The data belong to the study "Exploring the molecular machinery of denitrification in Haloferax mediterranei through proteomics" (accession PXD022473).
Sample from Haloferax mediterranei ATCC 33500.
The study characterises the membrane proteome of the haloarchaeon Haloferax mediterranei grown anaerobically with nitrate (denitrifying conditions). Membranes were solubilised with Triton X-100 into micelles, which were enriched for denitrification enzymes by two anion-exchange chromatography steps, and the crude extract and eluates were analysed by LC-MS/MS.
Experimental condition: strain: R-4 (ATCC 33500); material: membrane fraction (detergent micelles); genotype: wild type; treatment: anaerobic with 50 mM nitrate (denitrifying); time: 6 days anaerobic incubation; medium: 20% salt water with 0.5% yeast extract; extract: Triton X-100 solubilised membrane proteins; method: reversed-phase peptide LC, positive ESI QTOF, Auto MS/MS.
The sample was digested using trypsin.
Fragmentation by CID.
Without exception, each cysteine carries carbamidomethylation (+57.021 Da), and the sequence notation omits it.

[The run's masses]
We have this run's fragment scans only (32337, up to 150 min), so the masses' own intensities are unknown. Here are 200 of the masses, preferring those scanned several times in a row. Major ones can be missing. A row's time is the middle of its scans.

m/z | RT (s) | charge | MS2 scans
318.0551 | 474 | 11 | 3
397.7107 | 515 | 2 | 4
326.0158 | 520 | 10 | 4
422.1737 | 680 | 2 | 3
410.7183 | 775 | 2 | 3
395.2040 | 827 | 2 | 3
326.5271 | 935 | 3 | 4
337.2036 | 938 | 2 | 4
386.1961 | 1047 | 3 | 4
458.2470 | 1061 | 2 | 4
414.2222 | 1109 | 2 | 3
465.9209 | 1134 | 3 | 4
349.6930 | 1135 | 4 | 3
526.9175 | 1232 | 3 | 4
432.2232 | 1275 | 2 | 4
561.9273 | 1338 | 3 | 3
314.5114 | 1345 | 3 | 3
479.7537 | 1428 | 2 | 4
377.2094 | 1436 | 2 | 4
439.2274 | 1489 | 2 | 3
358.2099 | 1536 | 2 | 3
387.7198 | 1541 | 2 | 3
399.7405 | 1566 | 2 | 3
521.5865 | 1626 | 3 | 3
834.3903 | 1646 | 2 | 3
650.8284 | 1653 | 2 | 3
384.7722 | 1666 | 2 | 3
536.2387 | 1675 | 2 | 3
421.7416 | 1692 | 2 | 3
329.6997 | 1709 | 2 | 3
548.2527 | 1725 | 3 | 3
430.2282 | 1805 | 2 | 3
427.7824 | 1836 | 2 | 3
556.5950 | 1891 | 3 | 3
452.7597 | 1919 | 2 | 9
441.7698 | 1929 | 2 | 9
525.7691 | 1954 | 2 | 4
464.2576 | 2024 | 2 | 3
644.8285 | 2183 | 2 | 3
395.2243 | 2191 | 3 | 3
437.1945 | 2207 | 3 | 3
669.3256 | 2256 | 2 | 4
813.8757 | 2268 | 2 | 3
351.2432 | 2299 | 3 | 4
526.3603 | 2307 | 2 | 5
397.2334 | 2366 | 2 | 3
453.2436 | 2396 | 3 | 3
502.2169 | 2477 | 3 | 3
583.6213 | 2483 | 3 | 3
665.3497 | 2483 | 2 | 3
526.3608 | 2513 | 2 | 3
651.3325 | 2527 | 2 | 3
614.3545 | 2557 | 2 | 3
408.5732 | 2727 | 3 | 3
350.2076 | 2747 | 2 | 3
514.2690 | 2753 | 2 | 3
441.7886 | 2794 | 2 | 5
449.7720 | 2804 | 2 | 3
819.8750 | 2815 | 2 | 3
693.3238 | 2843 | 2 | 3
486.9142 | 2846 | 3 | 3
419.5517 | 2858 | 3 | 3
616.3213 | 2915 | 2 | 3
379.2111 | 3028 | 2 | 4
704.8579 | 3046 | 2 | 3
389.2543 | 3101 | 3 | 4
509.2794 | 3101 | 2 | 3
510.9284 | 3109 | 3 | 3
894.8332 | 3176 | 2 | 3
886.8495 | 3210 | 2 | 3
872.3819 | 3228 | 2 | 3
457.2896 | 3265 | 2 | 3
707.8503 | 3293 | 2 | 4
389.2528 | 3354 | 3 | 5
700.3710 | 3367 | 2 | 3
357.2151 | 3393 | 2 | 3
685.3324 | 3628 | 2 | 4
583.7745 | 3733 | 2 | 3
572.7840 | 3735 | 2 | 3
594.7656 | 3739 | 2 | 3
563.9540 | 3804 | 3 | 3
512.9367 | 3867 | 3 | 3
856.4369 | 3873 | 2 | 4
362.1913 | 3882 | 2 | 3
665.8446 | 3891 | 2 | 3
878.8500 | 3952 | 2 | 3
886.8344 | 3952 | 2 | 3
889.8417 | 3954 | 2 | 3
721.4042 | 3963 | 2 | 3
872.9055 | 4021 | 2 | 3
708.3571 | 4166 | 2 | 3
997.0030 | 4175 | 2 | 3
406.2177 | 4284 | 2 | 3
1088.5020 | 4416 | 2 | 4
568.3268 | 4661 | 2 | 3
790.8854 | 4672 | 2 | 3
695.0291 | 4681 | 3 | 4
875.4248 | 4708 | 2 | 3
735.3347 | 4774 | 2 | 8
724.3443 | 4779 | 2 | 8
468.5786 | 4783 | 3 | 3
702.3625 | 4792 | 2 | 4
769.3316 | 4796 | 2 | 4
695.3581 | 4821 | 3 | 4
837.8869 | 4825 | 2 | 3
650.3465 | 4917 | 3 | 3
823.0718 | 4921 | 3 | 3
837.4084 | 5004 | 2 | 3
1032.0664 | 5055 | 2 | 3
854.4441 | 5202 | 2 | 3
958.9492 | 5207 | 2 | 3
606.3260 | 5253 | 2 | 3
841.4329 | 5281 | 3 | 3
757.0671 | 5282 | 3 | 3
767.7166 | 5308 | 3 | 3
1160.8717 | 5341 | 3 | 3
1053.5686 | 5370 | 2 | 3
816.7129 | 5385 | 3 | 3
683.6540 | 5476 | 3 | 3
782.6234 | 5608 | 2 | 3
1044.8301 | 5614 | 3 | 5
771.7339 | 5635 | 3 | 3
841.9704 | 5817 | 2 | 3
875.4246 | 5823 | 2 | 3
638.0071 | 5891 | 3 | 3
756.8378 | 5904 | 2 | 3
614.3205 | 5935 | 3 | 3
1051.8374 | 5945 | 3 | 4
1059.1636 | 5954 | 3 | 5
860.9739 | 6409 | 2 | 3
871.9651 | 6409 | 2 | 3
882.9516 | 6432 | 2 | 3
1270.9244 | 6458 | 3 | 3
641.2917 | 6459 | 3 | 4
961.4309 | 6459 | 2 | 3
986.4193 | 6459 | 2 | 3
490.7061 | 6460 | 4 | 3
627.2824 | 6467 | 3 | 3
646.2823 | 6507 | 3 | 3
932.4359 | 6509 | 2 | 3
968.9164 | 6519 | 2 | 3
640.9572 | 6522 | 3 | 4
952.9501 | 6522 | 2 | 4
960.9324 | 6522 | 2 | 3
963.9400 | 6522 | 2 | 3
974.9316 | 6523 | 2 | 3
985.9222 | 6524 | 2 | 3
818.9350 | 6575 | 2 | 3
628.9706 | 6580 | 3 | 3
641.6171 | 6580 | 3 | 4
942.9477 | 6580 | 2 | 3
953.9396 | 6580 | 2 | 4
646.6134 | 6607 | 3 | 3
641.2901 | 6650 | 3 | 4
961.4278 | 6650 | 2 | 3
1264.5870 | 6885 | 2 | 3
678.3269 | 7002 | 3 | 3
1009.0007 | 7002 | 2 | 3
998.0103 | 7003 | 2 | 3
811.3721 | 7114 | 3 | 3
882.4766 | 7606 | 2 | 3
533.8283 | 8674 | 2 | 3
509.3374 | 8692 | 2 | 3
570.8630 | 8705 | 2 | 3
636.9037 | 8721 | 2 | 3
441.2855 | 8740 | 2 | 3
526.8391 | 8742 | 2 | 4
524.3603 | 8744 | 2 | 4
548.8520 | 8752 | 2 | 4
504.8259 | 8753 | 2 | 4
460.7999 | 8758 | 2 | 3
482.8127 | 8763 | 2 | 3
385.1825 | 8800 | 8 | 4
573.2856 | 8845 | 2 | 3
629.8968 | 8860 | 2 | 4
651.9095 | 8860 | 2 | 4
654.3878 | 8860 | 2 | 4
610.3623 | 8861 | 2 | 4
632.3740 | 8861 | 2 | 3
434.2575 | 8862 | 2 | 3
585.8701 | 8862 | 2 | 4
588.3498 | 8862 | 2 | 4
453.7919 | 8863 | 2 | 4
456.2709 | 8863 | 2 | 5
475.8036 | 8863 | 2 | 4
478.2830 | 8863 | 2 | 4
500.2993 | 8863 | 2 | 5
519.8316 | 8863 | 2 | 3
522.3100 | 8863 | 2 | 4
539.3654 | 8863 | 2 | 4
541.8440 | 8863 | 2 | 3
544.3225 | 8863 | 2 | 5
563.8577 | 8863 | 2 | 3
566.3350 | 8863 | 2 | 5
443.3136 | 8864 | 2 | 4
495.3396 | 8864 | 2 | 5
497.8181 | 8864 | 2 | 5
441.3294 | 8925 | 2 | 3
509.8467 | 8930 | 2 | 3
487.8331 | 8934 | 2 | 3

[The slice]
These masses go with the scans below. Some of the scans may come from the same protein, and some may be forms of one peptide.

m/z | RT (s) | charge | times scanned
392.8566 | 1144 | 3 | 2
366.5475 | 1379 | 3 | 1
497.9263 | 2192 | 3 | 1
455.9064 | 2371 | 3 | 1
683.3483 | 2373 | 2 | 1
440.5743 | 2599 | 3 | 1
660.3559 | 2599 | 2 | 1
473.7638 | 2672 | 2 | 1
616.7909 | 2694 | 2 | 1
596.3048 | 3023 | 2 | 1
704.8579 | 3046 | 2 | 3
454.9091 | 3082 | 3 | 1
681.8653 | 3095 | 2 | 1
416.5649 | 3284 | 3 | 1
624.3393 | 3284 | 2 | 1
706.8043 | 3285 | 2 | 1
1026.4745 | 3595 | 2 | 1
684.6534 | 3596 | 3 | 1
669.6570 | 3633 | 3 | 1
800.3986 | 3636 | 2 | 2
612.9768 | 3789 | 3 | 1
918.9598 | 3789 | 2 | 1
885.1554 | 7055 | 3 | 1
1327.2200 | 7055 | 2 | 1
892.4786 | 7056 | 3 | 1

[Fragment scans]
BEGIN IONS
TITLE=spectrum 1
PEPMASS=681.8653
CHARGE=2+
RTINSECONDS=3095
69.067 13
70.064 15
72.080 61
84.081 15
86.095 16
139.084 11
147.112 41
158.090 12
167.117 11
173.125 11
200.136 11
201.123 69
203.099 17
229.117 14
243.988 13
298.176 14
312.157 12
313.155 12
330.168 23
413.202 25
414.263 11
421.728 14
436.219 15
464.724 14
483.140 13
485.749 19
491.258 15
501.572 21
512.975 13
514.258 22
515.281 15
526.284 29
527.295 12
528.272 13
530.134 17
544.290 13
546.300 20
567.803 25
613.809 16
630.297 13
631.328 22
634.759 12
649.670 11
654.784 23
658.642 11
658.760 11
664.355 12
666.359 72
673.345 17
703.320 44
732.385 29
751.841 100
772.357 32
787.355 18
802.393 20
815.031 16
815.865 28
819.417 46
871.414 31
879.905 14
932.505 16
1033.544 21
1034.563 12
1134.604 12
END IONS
Identified fragments:
- y1, 147.112
- y6, 732.385
- y7, 819.417
- y8, 932.505
- y9, 1033.544
- y10, 1134.604
- y10(2+), 567.803
- b2, 229.117
- b3, 330.168
- b5, 544.290
- b6, 631.328
- y7-NH3, 802.393
- b3-H2O, 312.157
- b4-H2O, 413.202
- b5-H2O, 526.284
- a2, 201.123
- precursor-NH3(2+), 673.345
- imm K-NH3, 84.081
- imm L/I, 86.095
Possible sequences: {"DITTLSGDELK(+43.01)K": 0.85}
Source protein: ABC transporter ATP-binding protein (dppF1, I3R0P2)

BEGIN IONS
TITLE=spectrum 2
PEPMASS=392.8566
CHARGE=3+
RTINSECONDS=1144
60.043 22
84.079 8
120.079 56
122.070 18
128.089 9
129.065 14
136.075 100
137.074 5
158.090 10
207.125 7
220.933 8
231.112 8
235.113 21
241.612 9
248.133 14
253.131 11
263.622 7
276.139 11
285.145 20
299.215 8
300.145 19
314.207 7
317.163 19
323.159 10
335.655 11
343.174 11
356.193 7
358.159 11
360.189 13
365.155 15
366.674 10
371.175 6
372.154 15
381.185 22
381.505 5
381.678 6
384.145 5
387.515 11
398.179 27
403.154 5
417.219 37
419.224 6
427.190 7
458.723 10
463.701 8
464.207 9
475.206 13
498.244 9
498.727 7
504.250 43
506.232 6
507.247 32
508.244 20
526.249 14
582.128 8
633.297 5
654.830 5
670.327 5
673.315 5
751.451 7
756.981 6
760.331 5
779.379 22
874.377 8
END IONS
Identified fragments:
- y4, 417.219
- y5, 504.250
- y7, 779.379
- y8(2+), 458.723
- y9(2+), 507.247
- b3, 398.179
- b4, 526.249
- b4(2+), 263.622
- b5, 673.315
- b6, 760.331
- b8, 874.377
- y1-NH3, 158.090
- y3-NH3, 343.174
- y6-H2O(2+), 317.163
- y7-H2O(2+), 381.185
- y7-NH3(2+), 381.678
- y9-H2O(2+), 498.244
- y9-NH3(2+), 498.727
- b6-NH3(2+), 372.154
- imm S, 60.043
- imm F, 120.079
- imm Y, 136.075
Possible sequences: {"YPHQFSGGQR": 0.99}
Source protein: ABC transporter ATP-binding protein (dppF1, I3R0P2)

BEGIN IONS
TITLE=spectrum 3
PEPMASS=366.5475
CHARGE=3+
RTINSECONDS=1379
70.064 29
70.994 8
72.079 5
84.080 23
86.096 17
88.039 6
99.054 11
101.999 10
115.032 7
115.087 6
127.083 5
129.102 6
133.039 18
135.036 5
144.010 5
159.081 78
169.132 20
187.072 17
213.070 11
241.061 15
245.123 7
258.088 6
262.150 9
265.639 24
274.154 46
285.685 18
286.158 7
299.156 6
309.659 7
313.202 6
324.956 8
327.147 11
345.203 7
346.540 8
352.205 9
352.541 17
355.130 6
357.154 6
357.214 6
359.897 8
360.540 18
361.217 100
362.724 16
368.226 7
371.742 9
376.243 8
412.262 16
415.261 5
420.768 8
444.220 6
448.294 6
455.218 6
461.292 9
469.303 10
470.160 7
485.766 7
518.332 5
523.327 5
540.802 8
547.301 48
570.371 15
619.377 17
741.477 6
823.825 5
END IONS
Identified fragments:
- y5, 570.371
- y5(2+), 285.685
- y6, 741.477
- y7(2+), 420.768
- y8(2+), 469.303
- y8(3+), 313.202
- b2, 258.088
- b3, 357.154
- y1-H2O, 129.102
- y6-NH3(2+), 362.724
- y7-NH3(2+), 412.262
- a1, 133.039
- precursor-H2O(3+), 360.540
- imm P, 70.064
- imm V, 72.079
- imm K-NH3, 84.080
- imm L/I, 86.096
Possible sequences: {"CPVK(+43.01)IRPGK": 0.30}
Source protein: ABC transporter ATP-binding protein (dppF1, I3R0P2), if the peptide is right

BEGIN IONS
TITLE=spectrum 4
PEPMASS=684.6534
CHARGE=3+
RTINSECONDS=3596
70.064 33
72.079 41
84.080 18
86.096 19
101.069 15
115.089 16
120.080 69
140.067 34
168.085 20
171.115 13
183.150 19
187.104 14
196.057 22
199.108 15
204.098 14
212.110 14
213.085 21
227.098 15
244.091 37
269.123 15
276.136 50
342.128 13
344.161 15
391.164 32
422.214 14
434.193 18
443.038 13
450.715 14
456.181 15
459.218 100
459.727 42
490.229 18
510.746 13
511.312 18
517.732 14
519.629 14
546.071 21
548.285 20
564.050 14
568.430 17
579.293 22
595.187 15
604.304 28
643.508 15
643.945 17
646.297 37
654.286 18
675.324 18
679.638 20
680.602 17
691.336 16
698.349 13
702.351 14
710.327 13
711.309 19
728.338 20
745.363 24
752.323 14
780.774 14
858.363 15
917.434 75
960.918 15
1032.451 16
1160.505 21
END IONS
Identified fragments:
- y5, 604.304
- y6, 691.336
- y8, 917.434
- y8(2+), 459.218
- y9, 1032.451
- y10, 1160.505
- y11(2+), 654.286
- b5, 646.297
- b6, 745.363
- b8(2+), 510.746
- y8-NH3(2+), 450.715
- b2-NH3, 269.123
- b6-NH3, 728.338
- int(DPE), 342.128
- int(VFQD), 490.229
- imm P, 70.064
- imm V, 72.079
- imm L/I, 86.096
- imm F, 120.080
Possible sequences: {"K(+43.01)NTQMVFQDPESSLNDR": 0.35}
Source protein: ABC transporter ATP-binding protein (dppF1, I3R0P2), if the peptide is right

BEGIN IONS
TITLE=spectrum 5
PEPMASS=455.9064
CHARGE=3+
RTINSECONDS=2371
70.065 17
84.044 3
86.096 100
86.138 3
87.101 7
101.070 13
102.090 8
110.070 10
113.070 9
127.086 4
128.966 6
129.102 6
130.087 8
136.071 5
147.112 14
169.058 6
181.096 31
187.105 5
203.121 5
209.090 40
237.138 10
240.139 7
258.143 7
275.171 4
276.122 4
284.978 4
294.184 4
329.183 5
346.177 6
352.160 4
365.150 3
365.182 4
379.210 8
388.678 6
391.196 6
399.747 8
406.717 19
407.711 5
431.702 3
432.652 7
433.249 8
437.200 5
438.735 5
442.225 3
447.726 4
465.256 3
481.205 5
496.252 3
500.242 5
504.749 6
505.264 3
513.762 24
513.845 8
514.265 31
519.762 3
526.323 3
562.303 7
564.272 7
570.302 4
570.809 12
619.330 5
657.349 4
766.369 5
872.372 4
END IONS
Identified fragments:
- y1, 147.112
- y2, 275.171
- y7(2+), 406.717
- y9(2+), 513.762
- y10(2+), 570.302
- b6(2+), 346.177
- y1-H2O, 129.102
- y1-NH3, 130.087
- y2-NH3, 258.143
- y6-H2O, 657.349
- y6-H2O(2+), 329.183
- y9-H2O(2+), 504.749
- b2-H2O, 209.090
- b4-H2O, 437.200
- int(DVH), 352.160
- int(DVHE), 481.205
- imm P, 70.065
- imm E-H2O, 84.044
- imm L/I, 86.096
- imm Q, 101.070
- imm H, 110.070
- y9(2+) 13C, 514.265
Possible sequences: {"EPLDVHEIGTQK": 0.99}
Source protein: ABC transporter ATP-binding protein (dppF1, I3R0P2)

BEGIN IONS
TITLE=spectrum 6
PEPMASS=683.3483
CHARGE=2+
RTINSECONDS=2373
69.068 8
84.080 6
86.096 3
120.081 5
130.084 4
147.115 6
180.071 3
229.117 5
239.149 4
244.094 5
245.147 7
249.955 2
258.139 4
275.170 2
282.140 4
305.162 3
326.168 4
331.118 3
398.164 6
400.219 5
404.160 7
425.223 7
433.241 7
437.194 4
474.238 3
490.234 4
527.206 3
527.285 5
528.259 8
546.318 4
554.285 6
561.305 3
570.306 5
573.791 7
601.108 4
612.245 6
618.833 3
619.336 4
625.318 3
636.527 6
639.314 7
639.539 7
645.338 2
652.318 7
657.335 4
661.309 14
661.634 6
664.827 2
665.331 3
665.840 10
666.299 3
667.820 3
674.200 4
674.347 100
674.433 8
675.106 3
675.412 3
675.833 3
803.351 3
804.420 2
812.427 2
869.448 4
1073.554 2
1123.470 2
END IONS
The same neutral mass as scan 5, in a different charge state and at about the same time. Shared peaks include scan 5's y1, y2 and y10(2+).
Identified fragments:
- y1, 147.115
- y2, 275.170
- y4, 433.241
- y5, 546.318
- y7, 812.427
- y10(2+), 570.306
- y11(2+), 618.833
- b5, 554.285
- y1-NH3, 130.084
- y10-H2O(2+), 561.305
- precursor-H2O(2+), 674.347
- int(IGTQ), 400.219
- imm K-NH3, 84.080
- imm L/I, 86.096
- y11(2+) 13C, 619.336
Possible sequences: {"EPLDVHEIGTQK": 0.90}
Source protein: ABC transporter ATP-binding protein (dppF1, I3R0P2)

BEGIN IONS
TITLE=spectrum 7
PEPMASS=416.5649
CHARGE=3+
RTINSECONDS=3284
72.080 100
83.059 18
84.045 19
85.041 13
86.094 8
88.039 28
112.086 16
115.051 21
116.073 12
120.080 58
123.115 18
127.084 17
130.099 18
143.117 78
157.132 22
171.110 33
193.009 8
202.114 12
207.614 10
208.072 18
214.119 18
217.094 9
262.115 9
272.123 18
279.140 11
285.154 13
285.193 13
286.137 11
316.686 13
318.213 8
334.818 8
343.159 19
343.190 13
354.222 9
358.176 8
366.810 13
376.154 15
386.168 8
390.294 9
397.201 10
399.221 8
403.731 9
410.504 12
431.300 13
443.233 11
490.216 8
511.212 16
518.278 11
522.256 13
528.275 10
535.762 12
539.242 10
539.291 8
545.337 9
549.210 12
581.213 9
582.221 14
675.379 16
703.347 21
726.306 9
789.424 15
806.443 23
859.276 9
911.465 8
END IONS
Identified fragments:
- y2, 318.213
- y3, 431.300
- y4, 545.337
- y6, 806.443
- y6(2+), 403.731
- y9(2+), 539.291
- b2, 171.110
- b3, 286.137
- b4, 343.159
- b7, 703.347
- y5-NH3, 675.379
- y6-NH3, 789.424
- b6-NH3, 539.242
- a2, 143.117
- int(VN), 214.119
- int(VDG), 272.123
- int(DGVN), 386.168
- imm V, 72.080
- imm L/I, 86.094
- imm D, 88.039
- imm F, 120.080
Possible sequences: {"AVDGVNFNIKK(+43.01)": 0.70, "AVDGVNFNIK(+43.01)K": 0.20}
The peaks do not settle the modification site.
Source protein: ABC transporter ATP-binding protein (dppF1, I3R0P2)

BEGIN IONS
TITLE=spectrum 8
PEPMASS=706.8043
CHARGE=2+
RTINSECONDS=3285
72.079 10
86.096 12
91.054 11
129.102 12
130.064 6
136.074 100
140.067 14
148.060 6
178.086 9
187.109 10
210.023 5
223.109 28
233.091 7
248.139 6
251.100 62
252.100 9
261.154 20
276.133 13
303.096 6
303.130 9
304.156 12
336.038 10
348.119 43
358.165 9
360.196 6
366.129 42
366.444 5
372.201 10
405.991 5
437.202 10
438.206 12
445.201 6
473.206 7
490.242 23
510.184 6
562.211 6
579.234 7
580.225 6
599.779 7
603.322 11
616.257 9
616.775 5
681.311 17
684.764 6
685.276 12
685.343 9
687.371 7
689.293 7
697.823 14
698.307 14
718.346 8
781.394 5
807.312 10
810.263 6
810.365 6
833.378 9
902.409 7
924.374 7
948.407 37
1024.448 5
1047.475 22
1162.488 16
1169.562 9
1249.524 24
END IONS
Identified fragments:
- y2, 304.156
- y3, 490.242
- y4, 603.322
- y5, 718.346
- y6, 833.378
- y7, 948.407
- y8, 1047.475
- y9, 1162.488
- y10, 1249.524
- b2, 251.100
- b3, 366.129
- b5, 580.225
- b7, 810.263
- y3-NH3, 473.206
- y10-H2O(2+), 616.257
- b2-H2O, 233.091
- b3-H2O, 348.119
- b5-H2O, 562.211
- a2, 223.109
- imm V, 72.079
- imm L/I, 86.096
- imm Y, 136.074
Possible sequences: {"YSDVDDDLWER": 0.99}
Source protein: ABC transporter ATP-binding protein (dppF1, I3R0P2)

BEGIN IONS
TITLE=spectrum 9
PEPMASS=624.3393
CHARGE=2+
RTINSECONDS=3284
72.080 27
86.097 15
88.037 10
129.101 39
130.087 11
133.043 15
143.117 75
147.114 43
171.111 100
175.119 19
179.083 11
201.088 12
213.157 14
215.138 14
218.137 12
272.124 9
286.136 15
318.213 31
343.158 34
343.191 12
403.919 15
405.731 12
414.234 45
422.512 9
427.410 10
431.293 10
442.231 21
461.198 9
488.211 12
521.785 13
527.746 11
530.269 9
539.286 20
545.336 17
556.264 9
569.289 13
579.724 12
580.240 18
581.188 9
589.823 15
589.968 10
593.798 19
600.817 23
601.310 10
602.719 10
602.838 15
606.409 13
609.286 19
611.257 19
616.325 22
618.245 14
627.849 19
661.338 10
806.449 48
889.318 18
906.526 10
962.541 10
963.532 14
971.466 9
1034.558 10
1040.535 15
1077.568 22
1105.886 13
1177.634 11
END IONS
Identified fragments:
- y1, 147.114
- y2, 318.213
- y3, 431.293
- y4, 545.336
- y6, 806.449
- y8, 962.541
- y9, 1077.568
- y9(2+), 539.286
- b2, 171.111
- b3, 286.136
- b4, 343.158
- b5, 442.231
- b6, 556.264
- y1-H2O, 129.101
- y1-NH3, 130.087
- a2, 143.117
- a5, 414.234
- int(VDG), 272.124
- imm V, 72.080
- imm L/I, 86.097
Possible sequences: {"AVDGVNFNIK(+43.01)K": 0.90}
Source protein: ABC transporter ATP-binding protein (dppF1, I3R0P2)

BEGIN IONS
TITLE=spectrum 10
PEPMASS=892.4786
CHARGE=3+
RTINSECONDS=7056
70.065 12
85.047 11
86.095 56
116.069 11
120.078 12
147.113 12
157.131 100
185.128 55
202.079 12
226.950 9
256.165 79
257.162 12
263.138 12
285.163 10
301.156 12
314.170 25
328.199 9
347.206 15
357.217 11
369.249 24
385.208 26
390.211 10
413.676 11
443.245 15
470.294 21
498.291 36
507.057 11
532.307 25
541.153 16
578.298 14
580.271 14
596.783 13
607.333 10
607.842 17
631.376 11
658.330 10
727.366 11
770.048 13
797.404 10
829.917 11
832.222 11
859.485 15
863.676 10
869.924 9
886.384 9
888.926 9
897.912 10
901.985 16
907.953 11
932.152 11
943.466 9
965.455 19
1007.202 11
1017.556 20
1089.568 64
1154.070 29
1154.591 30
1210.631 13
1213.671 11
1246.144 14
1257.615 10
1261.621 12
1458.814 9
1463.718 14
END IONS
Identified fragments:
- y1, 147.113
- y5, 532.307
- y6, 631.376
- y8, 859.485
- y10, 1017.556
- y12, 1213.671
- y20(2+), 1089.568
- y22(2+), 1210.631
- y23(2+), 1246.144
- b2, 185.128
- b3, 256.165
- b4, 369.249
- b5, 498.291
- y3-H2O, 328.199
- a2, 157.131
- a5, 470.294
- int(ALE), 314.170
- imm P, 70.065
- imm L/I, 86.095
- imm F, 120.078
Possible sequences: {"ALALEPEFIVLDEPVSALDVSVQAK plus a sodium ion in place of a proton (+21.982 Da), site not determined": 0.40}
Source protein: ABC transporter ATP-binding protein (dppF1, I3R0P2), if the peptide is right

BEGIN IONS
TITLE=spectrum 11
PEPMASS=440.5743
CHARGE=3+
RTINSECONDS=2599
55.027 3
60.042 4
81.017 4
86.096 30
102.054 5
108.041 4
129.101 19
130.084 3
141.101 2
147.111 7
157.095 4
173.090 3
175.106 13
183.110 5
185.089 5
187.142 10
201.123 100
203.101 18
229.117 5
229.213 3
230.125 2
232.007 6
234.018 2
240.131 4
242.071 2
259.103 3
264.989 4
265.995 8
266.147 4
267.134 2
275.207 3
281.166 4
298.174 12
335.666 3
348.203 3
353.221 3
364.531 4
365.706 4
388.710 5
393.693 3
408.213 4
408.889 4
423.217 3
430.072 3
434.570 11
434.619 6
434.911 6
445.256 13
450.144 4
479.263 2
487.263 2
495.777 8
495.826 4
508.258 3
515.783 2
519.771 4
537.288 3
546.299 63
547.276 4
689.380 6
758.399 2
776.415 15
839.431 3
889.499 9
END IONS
Compared with scan 1, this peptide measures about 43.01 Da lighter. Shared peaks include scan 1's b2 and y1. Shifted by that mass, divided by the ion's charge: that scan's y6 to 689.380, y7 to 776.415, y8 to 889.499, y10(2+) to 546.299.
Identified fragments:
- y1, 147.111
- y2, 275.207
- y6, 689.380
- y7, 776.415
- y7(2+), 388.710
- y8, 889.499
- y8(2+), 445.256
- y9(2+), 495.777
- y10(2+), 546.299
- b2, 229.117
- y1-H2O, 129.101
- y1-NH3, 130.084
- y7-H2O, 758.399
- y9-NH3(2+), 487.263
- y10-H2O(2+), 537.288
- a2, 201.123
- precursor-H2O(3+), 434.570
- int(TT-CO), 175.106
- int(TT), 203.101
- imm L/I, 86.096
- imm E, 102.054
Possible sequences: {"DITTLSGDELKK": 0.99}
Source protein: ABC transporter ATP-binding protein (dppF1, I3R0P2)

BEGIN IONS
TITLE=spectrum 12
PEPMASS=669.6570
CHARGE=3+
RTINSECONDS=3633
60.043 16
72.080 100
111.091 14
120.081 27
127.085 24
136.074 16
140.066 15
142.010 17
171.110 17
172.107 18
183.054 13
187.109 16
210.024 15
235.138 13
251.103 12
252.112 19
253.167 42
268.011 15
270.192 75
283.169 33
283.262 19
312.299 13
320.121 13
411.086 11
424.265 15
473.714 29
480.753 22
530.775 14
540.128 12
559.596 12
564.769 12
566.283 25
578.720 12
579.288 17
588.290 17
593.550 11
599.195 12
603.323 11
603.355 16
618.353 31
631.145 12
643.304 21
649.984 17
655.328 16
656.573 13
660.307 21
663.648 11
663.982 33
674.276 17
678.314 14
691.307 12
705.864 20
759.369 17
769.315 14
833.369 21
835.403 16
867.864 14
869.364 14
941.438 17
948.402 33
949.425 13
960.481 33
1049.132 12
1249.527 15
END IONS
Relative to scan 8, this peptide measures about 594.36 Da heavier. Recurring here: scan 8's y4, y6, y7 and y10. Shifted by that mass: scan 8's b3 to 960.481 (b8 here).
Identified fragments:
- y4, 603.323
- y6, 833.369
- y7, 948.402
- y10, 1249.527
- b2, 270.192
- b4, 424.265
- b8, 960.481
- b8(2+), 480.753
- b13(2+), 759.369
- b2-NH3, 253.167
- b2-NH3(2+), 127.085
- b10-NH3(2+), 579.288
- precursor-H2O(3+), 663.648
- precursor-NH3(3+), 663.982
- int(PGK(+43.01)YSD), 691.307
- imm V, 72.080
- imm Y, 136.074
Possible sequences: {"IRPGK(+43.01)YSDVDDDLWER": 0.85}
Source protein: ABC transporter ATP-binding protein (dppF1, I3R0P2)

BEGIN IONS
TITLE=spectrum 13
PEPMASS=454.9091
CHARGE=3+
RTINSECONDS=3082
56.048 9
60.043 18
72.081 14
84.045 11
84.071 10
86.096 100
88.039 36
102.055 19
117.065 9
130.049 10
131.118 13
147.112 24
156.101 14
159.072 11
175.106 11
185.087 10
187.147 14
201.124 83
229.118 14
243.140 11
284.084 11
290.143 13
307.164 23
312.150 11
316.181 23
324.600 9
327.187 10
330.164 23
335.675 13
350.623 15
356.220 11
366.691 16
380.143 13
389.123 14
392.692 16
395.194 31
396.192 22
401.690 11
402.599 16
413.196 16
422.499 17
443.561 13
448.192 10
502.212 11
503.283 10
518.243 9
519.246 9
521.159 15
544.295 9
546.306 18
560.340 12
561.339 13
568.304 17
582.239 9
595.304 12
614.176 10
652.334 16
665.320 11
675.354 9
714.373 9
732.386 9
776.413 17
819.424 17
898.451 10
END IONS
Same neutral mass as scan 1, in a different charge state and at about the same time. Recurring here: scan 1's b2, b3, b5, y1, y6 and y7.
Identified fragments:
- y1, 147.112
- y4, 560.340
- y5, 675.354
- y6, 732.386
- y6(2+), 366.691
- y7, 819.424
- b2, 229.118
- b3, 330.164
- b5, 544.295
- y6-H2O, 714.373
- b3-H2O, 312.150
- b4-H2O, 413.196
- a1, 88.039
- a2, 201.124
- imm S, 60.043
- imm E-H2O, 84.045
- imm L/I, 86.096
- imm E, 102.055
Possible sequences: {"DITTLSGDELK(+43.01)K": 0.85}
Source protein: ABC transporter ATP-binding protein (dppF1, I3R0P2)

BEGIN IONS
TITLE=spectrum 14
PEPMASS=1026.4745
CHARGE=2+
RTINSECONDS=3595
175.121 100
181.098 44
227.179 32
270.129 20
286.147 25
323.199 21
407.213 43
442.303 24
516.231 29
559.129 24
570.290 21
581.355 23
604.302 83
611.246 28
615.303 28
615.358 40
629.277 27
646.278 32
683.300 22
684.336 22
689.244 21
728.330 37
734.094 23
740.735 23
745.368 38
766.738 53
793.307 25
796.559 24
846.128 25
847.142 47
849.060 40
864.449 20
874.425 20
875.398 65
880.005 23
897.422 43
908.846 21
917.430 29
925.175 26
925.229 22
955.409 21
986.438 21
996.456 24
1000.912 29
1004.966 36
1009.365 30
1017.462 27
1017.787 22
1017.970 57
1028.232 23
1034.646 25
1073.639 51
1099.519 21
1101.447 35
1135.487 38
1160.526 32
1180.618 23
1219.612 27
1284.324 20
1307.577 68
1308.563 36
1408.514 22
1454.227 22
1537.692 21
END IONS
Identified fragments:
- y1, 175.121
- y5, 604.302
- y8, 917.430
- y10, 1160.526
- y11, 1307.577
- y13, 1537.692
- b2, 286.147
- b6, 745.368
- b5-NH3, 629.277
- b6-NH3, 728.330
- b7-H2O, 874.425
- b7-NH3, 875.398
- precursor-H2O(2+), 1017.462
- precursor-NH3(2+), 1017.970
Possible sequences: {"K(+43.01)NTQMVFQDPESSLNDR": 0.40}
Source protein: ABC transporter ATP-binding protein (dppF1, I3R0P2), if the peptide is right

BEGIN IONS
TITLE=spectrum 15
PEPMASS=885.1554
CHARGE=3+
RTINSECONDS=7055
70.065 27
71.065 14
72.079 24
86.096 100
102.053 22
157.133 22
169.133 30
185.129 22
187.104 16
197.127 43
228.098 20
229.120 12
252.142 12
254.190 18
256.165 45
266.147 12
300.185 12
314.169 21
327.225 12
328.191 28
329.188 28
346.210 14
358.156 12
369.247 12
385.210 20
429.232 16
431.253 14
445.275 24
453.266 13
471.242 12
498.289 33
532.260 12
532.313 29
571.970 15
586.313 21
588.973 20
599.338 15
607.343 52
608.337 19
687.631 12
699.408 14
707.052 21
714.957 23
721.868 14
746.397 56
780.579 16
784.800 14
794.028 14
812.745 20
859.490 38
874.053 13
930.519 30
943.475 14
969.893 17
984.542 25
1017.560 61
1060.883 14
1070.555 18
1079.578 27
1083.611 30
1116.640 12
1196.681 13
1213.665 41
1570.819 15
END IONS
Identified fragments:
- y3, 346.210
- y4, 445.275
- y5, 532.313
- y7, 746.397
- y8, 859.490
- y9, 930.519
- y10, 1017.560
- y11, 1116.640
- y12, 1213.665
- y12(2+), 607.343
- y15, 1570.819
- b2, 185.129
- b3, 256.165
- b4, 369.247
- b5, 498.289
- b9, 984.542
- b10, 1083.611
- b11, 1196.681
- y3-NH3, 329.188
- a2, 157.133
- int(PV-CO), 169.133
- int(PV), 197.127
- int(ALE), 314.169
- int(PEFIVL), 699.408
- imm P, 70.065
- imm V, 72.079
- imm L/I, 86.096
Possible sequences: {"ALALEPEFIVLDEPVSALDVSVQAK": 0.90}
Source protein: ABC transporter ATP-binding protein (dppF1, I3R0P2)

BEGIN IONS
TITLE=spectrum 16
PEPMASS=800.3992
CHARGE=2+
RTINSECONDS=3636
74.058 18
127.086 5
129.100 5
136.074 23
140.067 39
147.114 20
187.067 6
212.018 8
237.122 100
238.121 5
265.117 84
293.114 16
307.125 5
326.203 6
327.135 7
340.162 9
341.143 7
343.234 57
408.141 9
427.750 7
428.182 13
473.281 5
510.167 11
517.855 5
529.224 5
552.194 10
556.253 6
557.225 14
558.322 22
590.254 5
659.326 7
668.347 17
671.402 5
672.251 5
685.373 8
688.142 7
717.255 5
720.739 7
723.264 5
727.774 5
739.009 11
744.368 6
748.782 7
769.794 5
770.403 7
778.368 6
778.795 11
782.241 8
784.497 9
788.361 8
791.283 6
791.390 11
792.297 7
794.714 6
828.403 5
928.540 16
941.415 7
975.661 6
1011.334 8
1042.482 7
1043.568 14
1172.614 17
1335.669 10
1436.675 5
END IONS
Identified fragments:
- y1, 147.114
- y3, 343.234
- y6, 558.322
- y7, 671.402
- y8, 784.497
- y10, 928.540
- y11, 1043.568
- y12, 1172.614
- y13, 1335.669
- y13(2+), 668.347
- b2, 265.117
- b3, 428.182
- b4, 557.225
- b5, 672.251
- b9, 1042.482
- y3-NH3, 326.203
- y9-NH3(2+), 427.750
- y13-H2O(2+), 659.326
- a2, 237.122
- precursor-H2O(2+), 791.390
- int(YE), 293.114
- int(YY), 327.135
- int(YED), 408.141
- imm Y, 136.074
Possible sequences: {"TYYEDGSLLGGTPVK": 0.99}
Source protein: ABC transporter ATP-binding protein (dppF1, I3R0P2)

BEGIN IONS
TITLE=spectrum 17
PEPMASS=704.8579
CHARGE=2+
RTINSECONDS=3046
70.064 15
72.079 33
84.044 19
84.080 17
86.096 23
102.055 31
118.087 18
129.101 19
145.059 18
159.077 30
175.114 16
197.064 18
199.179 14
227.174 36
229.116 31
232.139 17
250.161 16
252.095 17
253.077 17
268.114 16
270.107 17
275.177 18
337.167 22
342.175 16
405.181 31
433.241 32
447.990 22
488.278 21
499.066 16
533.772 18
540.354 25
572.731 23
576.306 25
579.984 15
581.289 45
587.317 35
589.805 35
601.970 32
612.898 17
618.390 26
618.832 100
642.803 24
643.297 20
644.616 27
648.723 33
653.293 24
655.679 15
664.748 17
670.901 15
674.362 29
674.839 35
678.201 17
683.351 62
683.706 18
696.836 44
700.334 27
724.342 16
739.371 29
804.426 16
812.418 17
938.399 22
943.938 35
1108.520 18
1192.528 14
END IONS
Identified fragments: none made
Possible sequences: unidentified

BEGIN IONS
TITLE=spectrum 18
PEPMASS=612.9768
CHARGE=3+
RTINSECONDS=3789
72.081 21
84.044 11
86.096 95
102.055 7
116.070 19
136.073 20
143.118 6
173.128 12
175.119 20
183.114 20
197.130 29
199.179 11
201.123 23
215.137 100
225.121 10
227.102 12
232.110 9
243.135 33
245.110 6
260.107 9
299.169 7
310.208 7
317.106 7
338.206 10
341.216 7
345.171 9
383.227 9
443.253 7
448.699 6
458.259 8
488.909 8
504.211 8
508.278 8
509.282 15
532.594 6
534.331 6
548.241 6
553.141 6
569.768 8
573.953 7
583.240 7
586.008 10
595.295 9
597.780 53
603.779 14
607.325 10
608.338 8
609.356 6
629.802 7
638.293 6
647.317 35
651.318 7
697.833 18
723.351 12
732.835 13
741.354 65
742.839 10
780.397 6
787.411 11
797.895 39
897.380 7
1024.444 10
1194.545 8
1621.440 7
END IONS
Identified fragments:
- y1, 175.119
- y4, 638.293
- y6(2+), 448.699
- y7, 1024.444
- y9, 1194.545
- y9(2+), 597.780
- y10(2+), 647.317
- y11(2+), 697.833
- y12(2+), 741.354
- y13(2+), 797.895
- b2, 243.135
- b4, 443.253
- y7-NH3(2+), 504.211
- y12-NH3(2+), 732.835
- b2-H2O, 225.121
- b3-H2O, 338.206
- a1, 102.055
- a2, 215.137
- int(LS-CO), 173.128
- int(LS-H2O), 183.114
- int(LS), 201.123
- int(GLQ), 299.169
- imm V, 72.081
- imm E-H2O, 84.044
- imm L/I, 86.096
- imm Y, 136.073
Possible sequences: {"ELLSTVGLQEEHYYR": 0.99}
Source protein: ABC transporter ATP-binding protein (dppF1, I3R0P2)

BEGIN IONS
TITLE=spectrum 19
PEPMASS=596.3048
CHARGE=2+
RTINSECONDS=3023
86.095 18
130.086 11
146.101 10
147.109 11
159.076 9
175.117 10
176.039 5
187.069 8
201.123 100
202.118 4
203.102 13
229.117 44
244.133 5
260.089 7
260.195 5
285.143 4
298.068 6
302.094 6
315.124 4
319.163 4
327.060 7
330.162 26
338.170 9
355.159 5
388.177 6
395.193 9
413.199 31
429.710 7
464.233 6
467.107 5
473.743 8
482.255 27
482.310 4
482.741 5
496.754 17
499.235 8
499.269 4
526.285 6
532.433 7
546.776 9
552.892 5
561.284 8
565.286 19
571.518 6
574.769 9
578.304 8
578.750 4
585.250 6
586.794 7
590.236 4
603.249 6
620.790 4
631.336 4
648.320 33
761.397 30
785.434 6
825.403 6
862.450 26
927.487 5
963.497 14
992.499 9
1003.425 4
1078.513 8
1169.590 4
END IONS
Compared with scan 11, this peptide measures about 128.11 Da lighter. Recurring here: scan 11's b2. Shifted by that mass, divided by the ion's charge: scan 11's y6 to 561.284 (y5 here), y7 to 648.320 (y6 here), y8 to 761.397 (y7 here), y10(2+) to 482.255 (y9(2+) here).
Identified fragments:
- y2, 260.195
- y5, 561.284
- y6, 648.320
- y7, 761.397
- y8, 862.450
- y9, 963.497
- y9(2+), 482.255
- b2, 229.117
- b3, 330.162
- b6, 631.336
- y1-NH3, 130.086
- y9-NH3(2+), 473.743
- b4-H2O, 413.199
- b5-H2O, 526.285
- a2, 201.123
- int(TT), 203.102
- int(SGD), 260.089
- imm L/I, 86.095
Possible sequences: {"DITTLSGDELK": 0.90}
Source protein: ABC transporter ATP-binding protein (dppF1, I3R0P2)

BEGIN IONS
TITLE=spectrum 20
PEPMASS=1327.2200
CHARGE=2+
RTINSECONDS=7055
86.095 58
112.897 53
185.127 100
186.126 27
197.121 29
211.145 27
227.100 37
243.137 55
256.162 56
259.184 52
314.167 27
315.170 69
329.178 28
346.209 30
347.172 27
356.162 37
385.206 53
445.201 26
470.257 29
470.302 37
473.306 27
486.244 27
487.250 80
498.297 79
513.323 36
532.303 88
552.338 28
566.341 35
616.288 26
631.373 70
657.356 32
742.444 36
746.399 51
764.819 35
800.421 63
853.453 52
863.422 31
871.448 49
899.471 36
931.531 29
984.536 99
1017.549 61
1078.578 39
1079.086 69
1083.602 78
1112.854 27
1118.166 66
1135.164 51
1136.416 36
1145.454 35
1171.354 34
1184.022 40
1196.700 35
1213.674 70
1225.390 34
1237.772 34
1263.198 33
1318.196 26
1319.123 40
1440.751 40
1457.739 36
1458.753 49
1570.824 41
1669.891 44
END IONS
Same neutral mass as scan 15, at another charge and at about the same time. Shared peaks include that scan's b10, b11, y3, y5, y7, y10, y12 and y15.
Identified fragments:
- y3, 346.209
- y5, 532.303
- y6, 631.373
- y7, 746.399
- y10, 1017.549
- y12, 1213.674
- y14, 1457.739
- y15, 1570.824
- y16, 1669.891
- y20(2+), 1078.578
- b2, 185.127
- b3, 256.162
- b5, 498.297
- b8, 871.448
- b9, 984.536
- b10, 1083.602
- b11, 1196.700
- b13, 1440.751
- y3-NH3, 329.178
- b8-H2O, 853.453
- precursor-H2O(2+), 1318.196
- int(EP), 227.100
- int(ALE), 314.167
- int(FIVL), 473.306
- int(PEFI), 487.250
- imm L/I, 86.095
- y20(2+) 13C, 1079.086
- y14 13C, 1458.753
Possible sequences: {"ALALEPEFIVLDEPVSALDVSVQAK": 0.98}
Source protein: ABC transporter ATP-binding protein (dppF1, I3R0P2)

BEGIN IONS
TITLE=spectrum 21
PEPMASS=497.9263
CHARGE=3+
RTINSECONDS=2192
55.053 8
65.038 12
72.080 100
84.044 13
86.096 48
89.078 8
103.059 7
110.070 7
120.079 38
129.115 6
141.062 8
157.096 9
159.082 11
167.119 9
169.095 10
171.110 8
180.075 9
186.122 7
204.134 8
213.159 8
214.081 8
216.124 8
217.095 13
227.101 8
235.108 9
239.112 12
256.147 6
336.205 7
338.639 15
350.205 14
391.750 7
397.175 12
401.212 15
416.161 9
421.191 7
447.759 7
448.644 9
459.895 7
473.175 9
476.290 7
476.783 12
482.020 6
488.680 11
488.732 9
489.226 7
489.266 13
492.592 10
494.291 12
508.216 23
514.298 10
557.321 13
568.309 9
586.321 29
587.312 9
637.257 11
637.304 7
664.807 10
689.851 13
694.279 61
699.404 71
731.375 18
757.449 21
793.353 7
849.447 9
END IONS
Identified fragments:
- y2, 204.134
- y4, 421.191
- y5, 508.216
- y6, 637.257
- y7, 694.279
- y8, 793.353
- y8(2+), 397.175
- b2, 186.122
- b6, 586.321
- b7, 699.404
- b7(2+), 350.205
- y7-H2O(2+), 338.639
- b2-NH3, 169.095
- b5-H2O(2+), 256.147
- b6-H2O, 568.309
- b14-NH3(2+), 664.807
- int(VG), 157.096
- int(LV), 213.159
- imm V, 72.080
- imm E-H2O, 84.044
- imm L/I, 86.096
Possible sequences: {"KGETLGLVGESGCGK": 0.90}
Source protein: ABC transporter ATP-binding protein (dppF1, I3R0P2)

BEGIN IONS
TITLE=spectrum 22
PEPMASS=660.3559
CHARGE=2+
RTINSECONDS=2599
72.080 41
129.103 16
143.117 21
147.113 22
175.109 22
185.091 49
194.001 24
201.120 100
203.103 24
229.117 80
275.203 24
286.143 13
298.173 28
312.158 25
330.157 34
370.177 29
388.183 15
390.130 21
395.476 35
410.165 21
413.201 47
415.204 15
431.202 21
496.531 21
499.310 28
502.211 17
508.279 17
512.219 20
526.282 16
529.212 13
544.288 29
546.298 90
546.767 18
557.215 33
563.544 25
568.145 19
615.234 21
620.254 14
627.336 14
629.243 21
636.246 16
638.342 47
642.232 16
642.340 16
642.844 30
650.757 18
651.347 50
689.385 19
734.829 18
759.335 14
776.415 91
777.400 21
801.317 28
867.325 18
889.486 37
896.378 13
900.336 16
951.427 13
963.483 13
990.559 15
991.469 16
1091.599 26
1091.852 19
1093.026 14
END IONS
Same neutral mass as scan 11, at another charge and at about the same time. The peaks in common include that scan's b2, y1, y2, y6, y7, y8 and y10(2+).
Identified fragments:
- y1, 147.113
- y2, 275.203
- y6, 689.385
- y7, 776.415
- y8, 889.486
- y9, 990.559
- y10, 1091.599
- y10(2+), 546.298
- b2, 229.117
- b5, 544.288
- y1-H2O, 129.103
- b3-H2O, 312.158
- b4-H2O, 413.201
- b5-H2O, 526.282
- a2, 201.120
- precursor-H2O(2+), 651.347
Possible sequences: {"DITTLSGDELKK": 0.99}
Source protein: ABC transporter ATP-binding protein (dppF1, I3R0P2)

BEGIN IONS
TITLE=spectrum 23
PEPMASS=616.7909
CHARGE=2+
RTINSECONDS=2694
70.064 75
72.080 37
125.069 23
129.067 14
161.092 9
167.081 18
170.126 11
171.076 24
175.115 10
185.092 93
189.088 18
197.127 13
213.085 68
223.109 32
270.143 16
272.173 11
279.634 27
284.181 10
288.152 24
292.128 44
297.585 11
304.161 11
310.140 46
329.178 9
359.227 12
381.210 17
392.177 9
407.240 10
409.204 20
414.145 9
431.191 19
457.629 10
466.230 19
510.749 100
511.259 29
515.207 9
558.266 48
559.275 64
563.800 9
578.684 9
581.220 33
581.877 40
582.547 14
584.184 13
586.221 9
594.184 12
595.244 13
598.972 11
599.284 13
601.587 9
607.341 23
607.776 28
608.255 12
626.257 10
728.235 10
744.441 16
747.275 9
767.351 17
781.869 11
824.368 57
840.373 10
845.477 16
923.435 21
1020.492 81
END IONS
Identified fragments:
- y1, 175.115
- y5(2+), 304.161
- y6, 767.351
- y7, 824.368
- y8, 923.435
- y9, 1020.492
- y9(2+), 510.749
- y10(2+), 559.275
- b2, 213.085
- b3, 310.140
- b4, 409.204
- b5, 466.230
- b6, 626.257
- b3-H2O, 292.128
- b6-H2O, 608.255
- a2, 185.092
- a4, 381.210
- precursor-H2O(2+), 607.776
- int(PV), 197.127
- imm P, 70.064
- imm V, 72.080
Possible sequences: {"DPPVGCPFSTR": 0.99}
Source protein: ABC transporter ATP-binding protein (dppF1, I3R0P2)

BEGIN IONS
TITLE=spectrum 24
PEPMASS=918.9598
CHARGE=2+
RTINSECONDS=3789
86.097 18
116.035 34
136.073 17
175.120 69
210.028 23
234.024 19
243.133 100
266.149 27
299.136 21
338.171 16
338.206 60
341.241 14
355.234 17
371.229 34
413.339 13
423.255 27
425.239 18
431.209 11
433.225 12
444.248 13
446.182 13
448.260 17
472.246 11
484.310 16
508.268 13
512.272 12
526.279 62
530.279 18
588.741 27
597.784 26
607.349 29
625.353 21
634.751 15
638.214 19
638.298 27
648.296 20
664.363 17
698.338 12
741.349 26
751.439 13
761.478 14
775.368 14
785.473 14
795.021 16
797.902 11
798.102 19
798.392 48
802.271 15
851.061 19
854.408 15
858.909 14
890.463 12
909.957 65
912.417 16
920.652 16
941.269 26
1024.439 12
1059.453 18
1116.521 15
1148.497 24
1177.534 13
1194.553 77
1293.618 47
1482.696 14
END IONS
The same neutral mass as scan 18, at another charge and at about the same time. The peaks in common include that scan's b2, y1, y4, y7, y9, y9(2+), y12(2+) and y13(2+).
Identified fragments:
- y1, 175.120
- y4, 638.298
- y7, 1024.439
- y9, 1194.553
- y9(2+), 597.784
- y10, 1293.618
- y12(2+), 741.349
- y13(2+), 797.902
- b2, 243.133
- y9-NH3, 1177.534
- b3-H2O, 338.206
- b4-H2O, 425.239
- b5-H2O, 526.279
- b6-H2O, 625.353
- b13-NH3, 1482.696
- precursor-H2O(2+), 909.957
- int(TVGL), 371.229
- imm L/I, 86.097
- imm Y, 136.073
Possible sequences: {"ELLSTVGLQEEHYYR": 0.99}
Source protein: ABC transporter ATP-binding protein (dppF1, I3R0P2)

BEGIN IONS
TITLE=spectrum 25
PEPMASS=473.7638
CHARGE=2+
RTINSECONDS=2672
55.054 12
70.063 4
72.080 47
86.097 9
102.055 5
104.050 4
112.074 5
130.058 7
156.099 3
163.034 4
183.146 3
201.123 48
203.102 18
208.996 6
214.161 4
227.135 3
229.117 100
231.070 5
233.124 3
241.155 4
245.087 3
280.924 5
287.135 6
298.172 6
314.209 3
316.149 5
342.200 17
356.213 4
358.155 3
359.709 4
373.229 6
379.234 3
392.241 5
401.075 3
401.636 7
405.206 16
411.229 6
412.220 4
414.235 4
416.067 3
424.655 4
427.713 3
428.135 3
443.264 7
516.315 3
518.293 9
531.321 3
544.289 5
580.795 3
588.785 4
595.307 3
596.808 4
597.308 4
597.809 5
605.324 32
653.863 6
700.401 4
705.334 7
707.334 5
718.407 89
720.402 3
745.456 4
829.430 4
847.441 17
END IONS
Identified fragments:
- y3, 405.206
- y4, 518.293
- y5, 605.324
- y6, 718.407
- y6(2+), 359.709
- y7, 847.441
- b2, 229.117
- b3, 342.200
- y2-NH3, 287.135
- y6-H2O, 700.401
- y7-H2O, 829.430
- b4-H2O, 411.229
- a2, 201.123
- a3, 314.209
- imm V, 72.080
- imm L/I, 86.097
- imm E, 102.055
Possible sequences: {"VELSLTER": 0.99}
Source protein: ABC transporter ATP-binding protein (dppF1, I3R0P2)

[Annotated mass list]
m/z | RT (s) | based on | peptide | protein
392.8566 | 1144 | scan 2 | YPHQFSGGQR | dppF1
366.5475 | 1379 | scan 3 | CPVK(+43.01)IRPGK (only a guess) | dppF1, if the peptide is right
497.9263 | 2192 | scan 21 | KGETLGLVGESGCGK | dppF1
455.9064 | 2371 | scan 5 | EPLDVHEIGTQK | dppF1
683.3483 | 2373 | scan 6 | EPLDVHEIGTQK | dppF1
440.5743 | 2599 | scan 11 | DITTLSGDELKK | dppF1
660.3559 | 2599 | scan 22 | DITTLSGDELKK | dppF1
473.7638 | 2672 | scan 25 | VELSLTER | dppF1
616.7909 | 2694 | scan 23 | DPPVGCPFSTR | dppF1
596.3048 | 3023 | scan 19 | DITTLSGDELK | dppF1
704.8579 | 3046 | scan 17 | unknown | -
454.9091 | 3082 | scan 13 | DITTLSGDELK(+43.01)K | dppF1
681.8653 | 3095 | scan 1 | DITTLSGDELK(+43.01)K | dppF1
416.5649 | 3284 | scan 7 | AVDGVNFNIKK(+43.01) (site uncertain) | dppF1
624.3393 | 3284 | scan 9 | AVDGVNFNIK(+43.01)K | dppF1
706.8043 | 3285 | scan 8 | YSDVDDDLWER | dppF1
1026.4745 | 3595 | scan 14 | K(+43.01)NTQMVFQDPESSLNDR (only a guess) | dppF1, if the peptide is right
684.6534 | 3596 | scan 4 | K(+43.01)NTQMVFQDPESSLNDR (only a guess) | dppF1, if the peptide is right
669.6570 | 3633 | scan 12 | IRPGK(+43.01)YSDVDDDLWER | dppF1
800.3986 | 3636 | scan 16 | TYYEDGSLLGGTPVK | dppF1
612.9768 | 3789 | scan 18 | ELLSTVGLQEEHYYR | dppF1
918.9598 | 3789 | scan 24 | ELLSTVGLQEEHYYR | dppF1
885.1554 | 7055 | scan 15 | ALALEPEFIVLDEPVSALDVSVQAK | dppF1
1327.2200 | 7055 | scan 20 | ALALEPEFIVLDEPVSALDVSVQAK | dppF1
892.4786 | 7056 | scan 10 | ALALEPEFIVLDEPVSALDVSVQAK + a sodium ion in place of a proton (+21.982 Da) (site open) (only a guess) | dppF1, if the peptide is right

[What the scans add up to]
- Scans 1, 2, 5, 6, 7, 8, 9, 11, 12, 13, 15, 16, 18, 19, 20, 21, 22, 23, 24 and 25: 13 peptides of ABC transporter ATP-binding protein (dppF1, I3R0P2). These scans cover residues 32-71, 95-106, 134-145, 153-177, 185-209, 298-308, 313-328 and 342-349 of its 455 residues. Scans 3, 4, 10 and 14 may belong here too.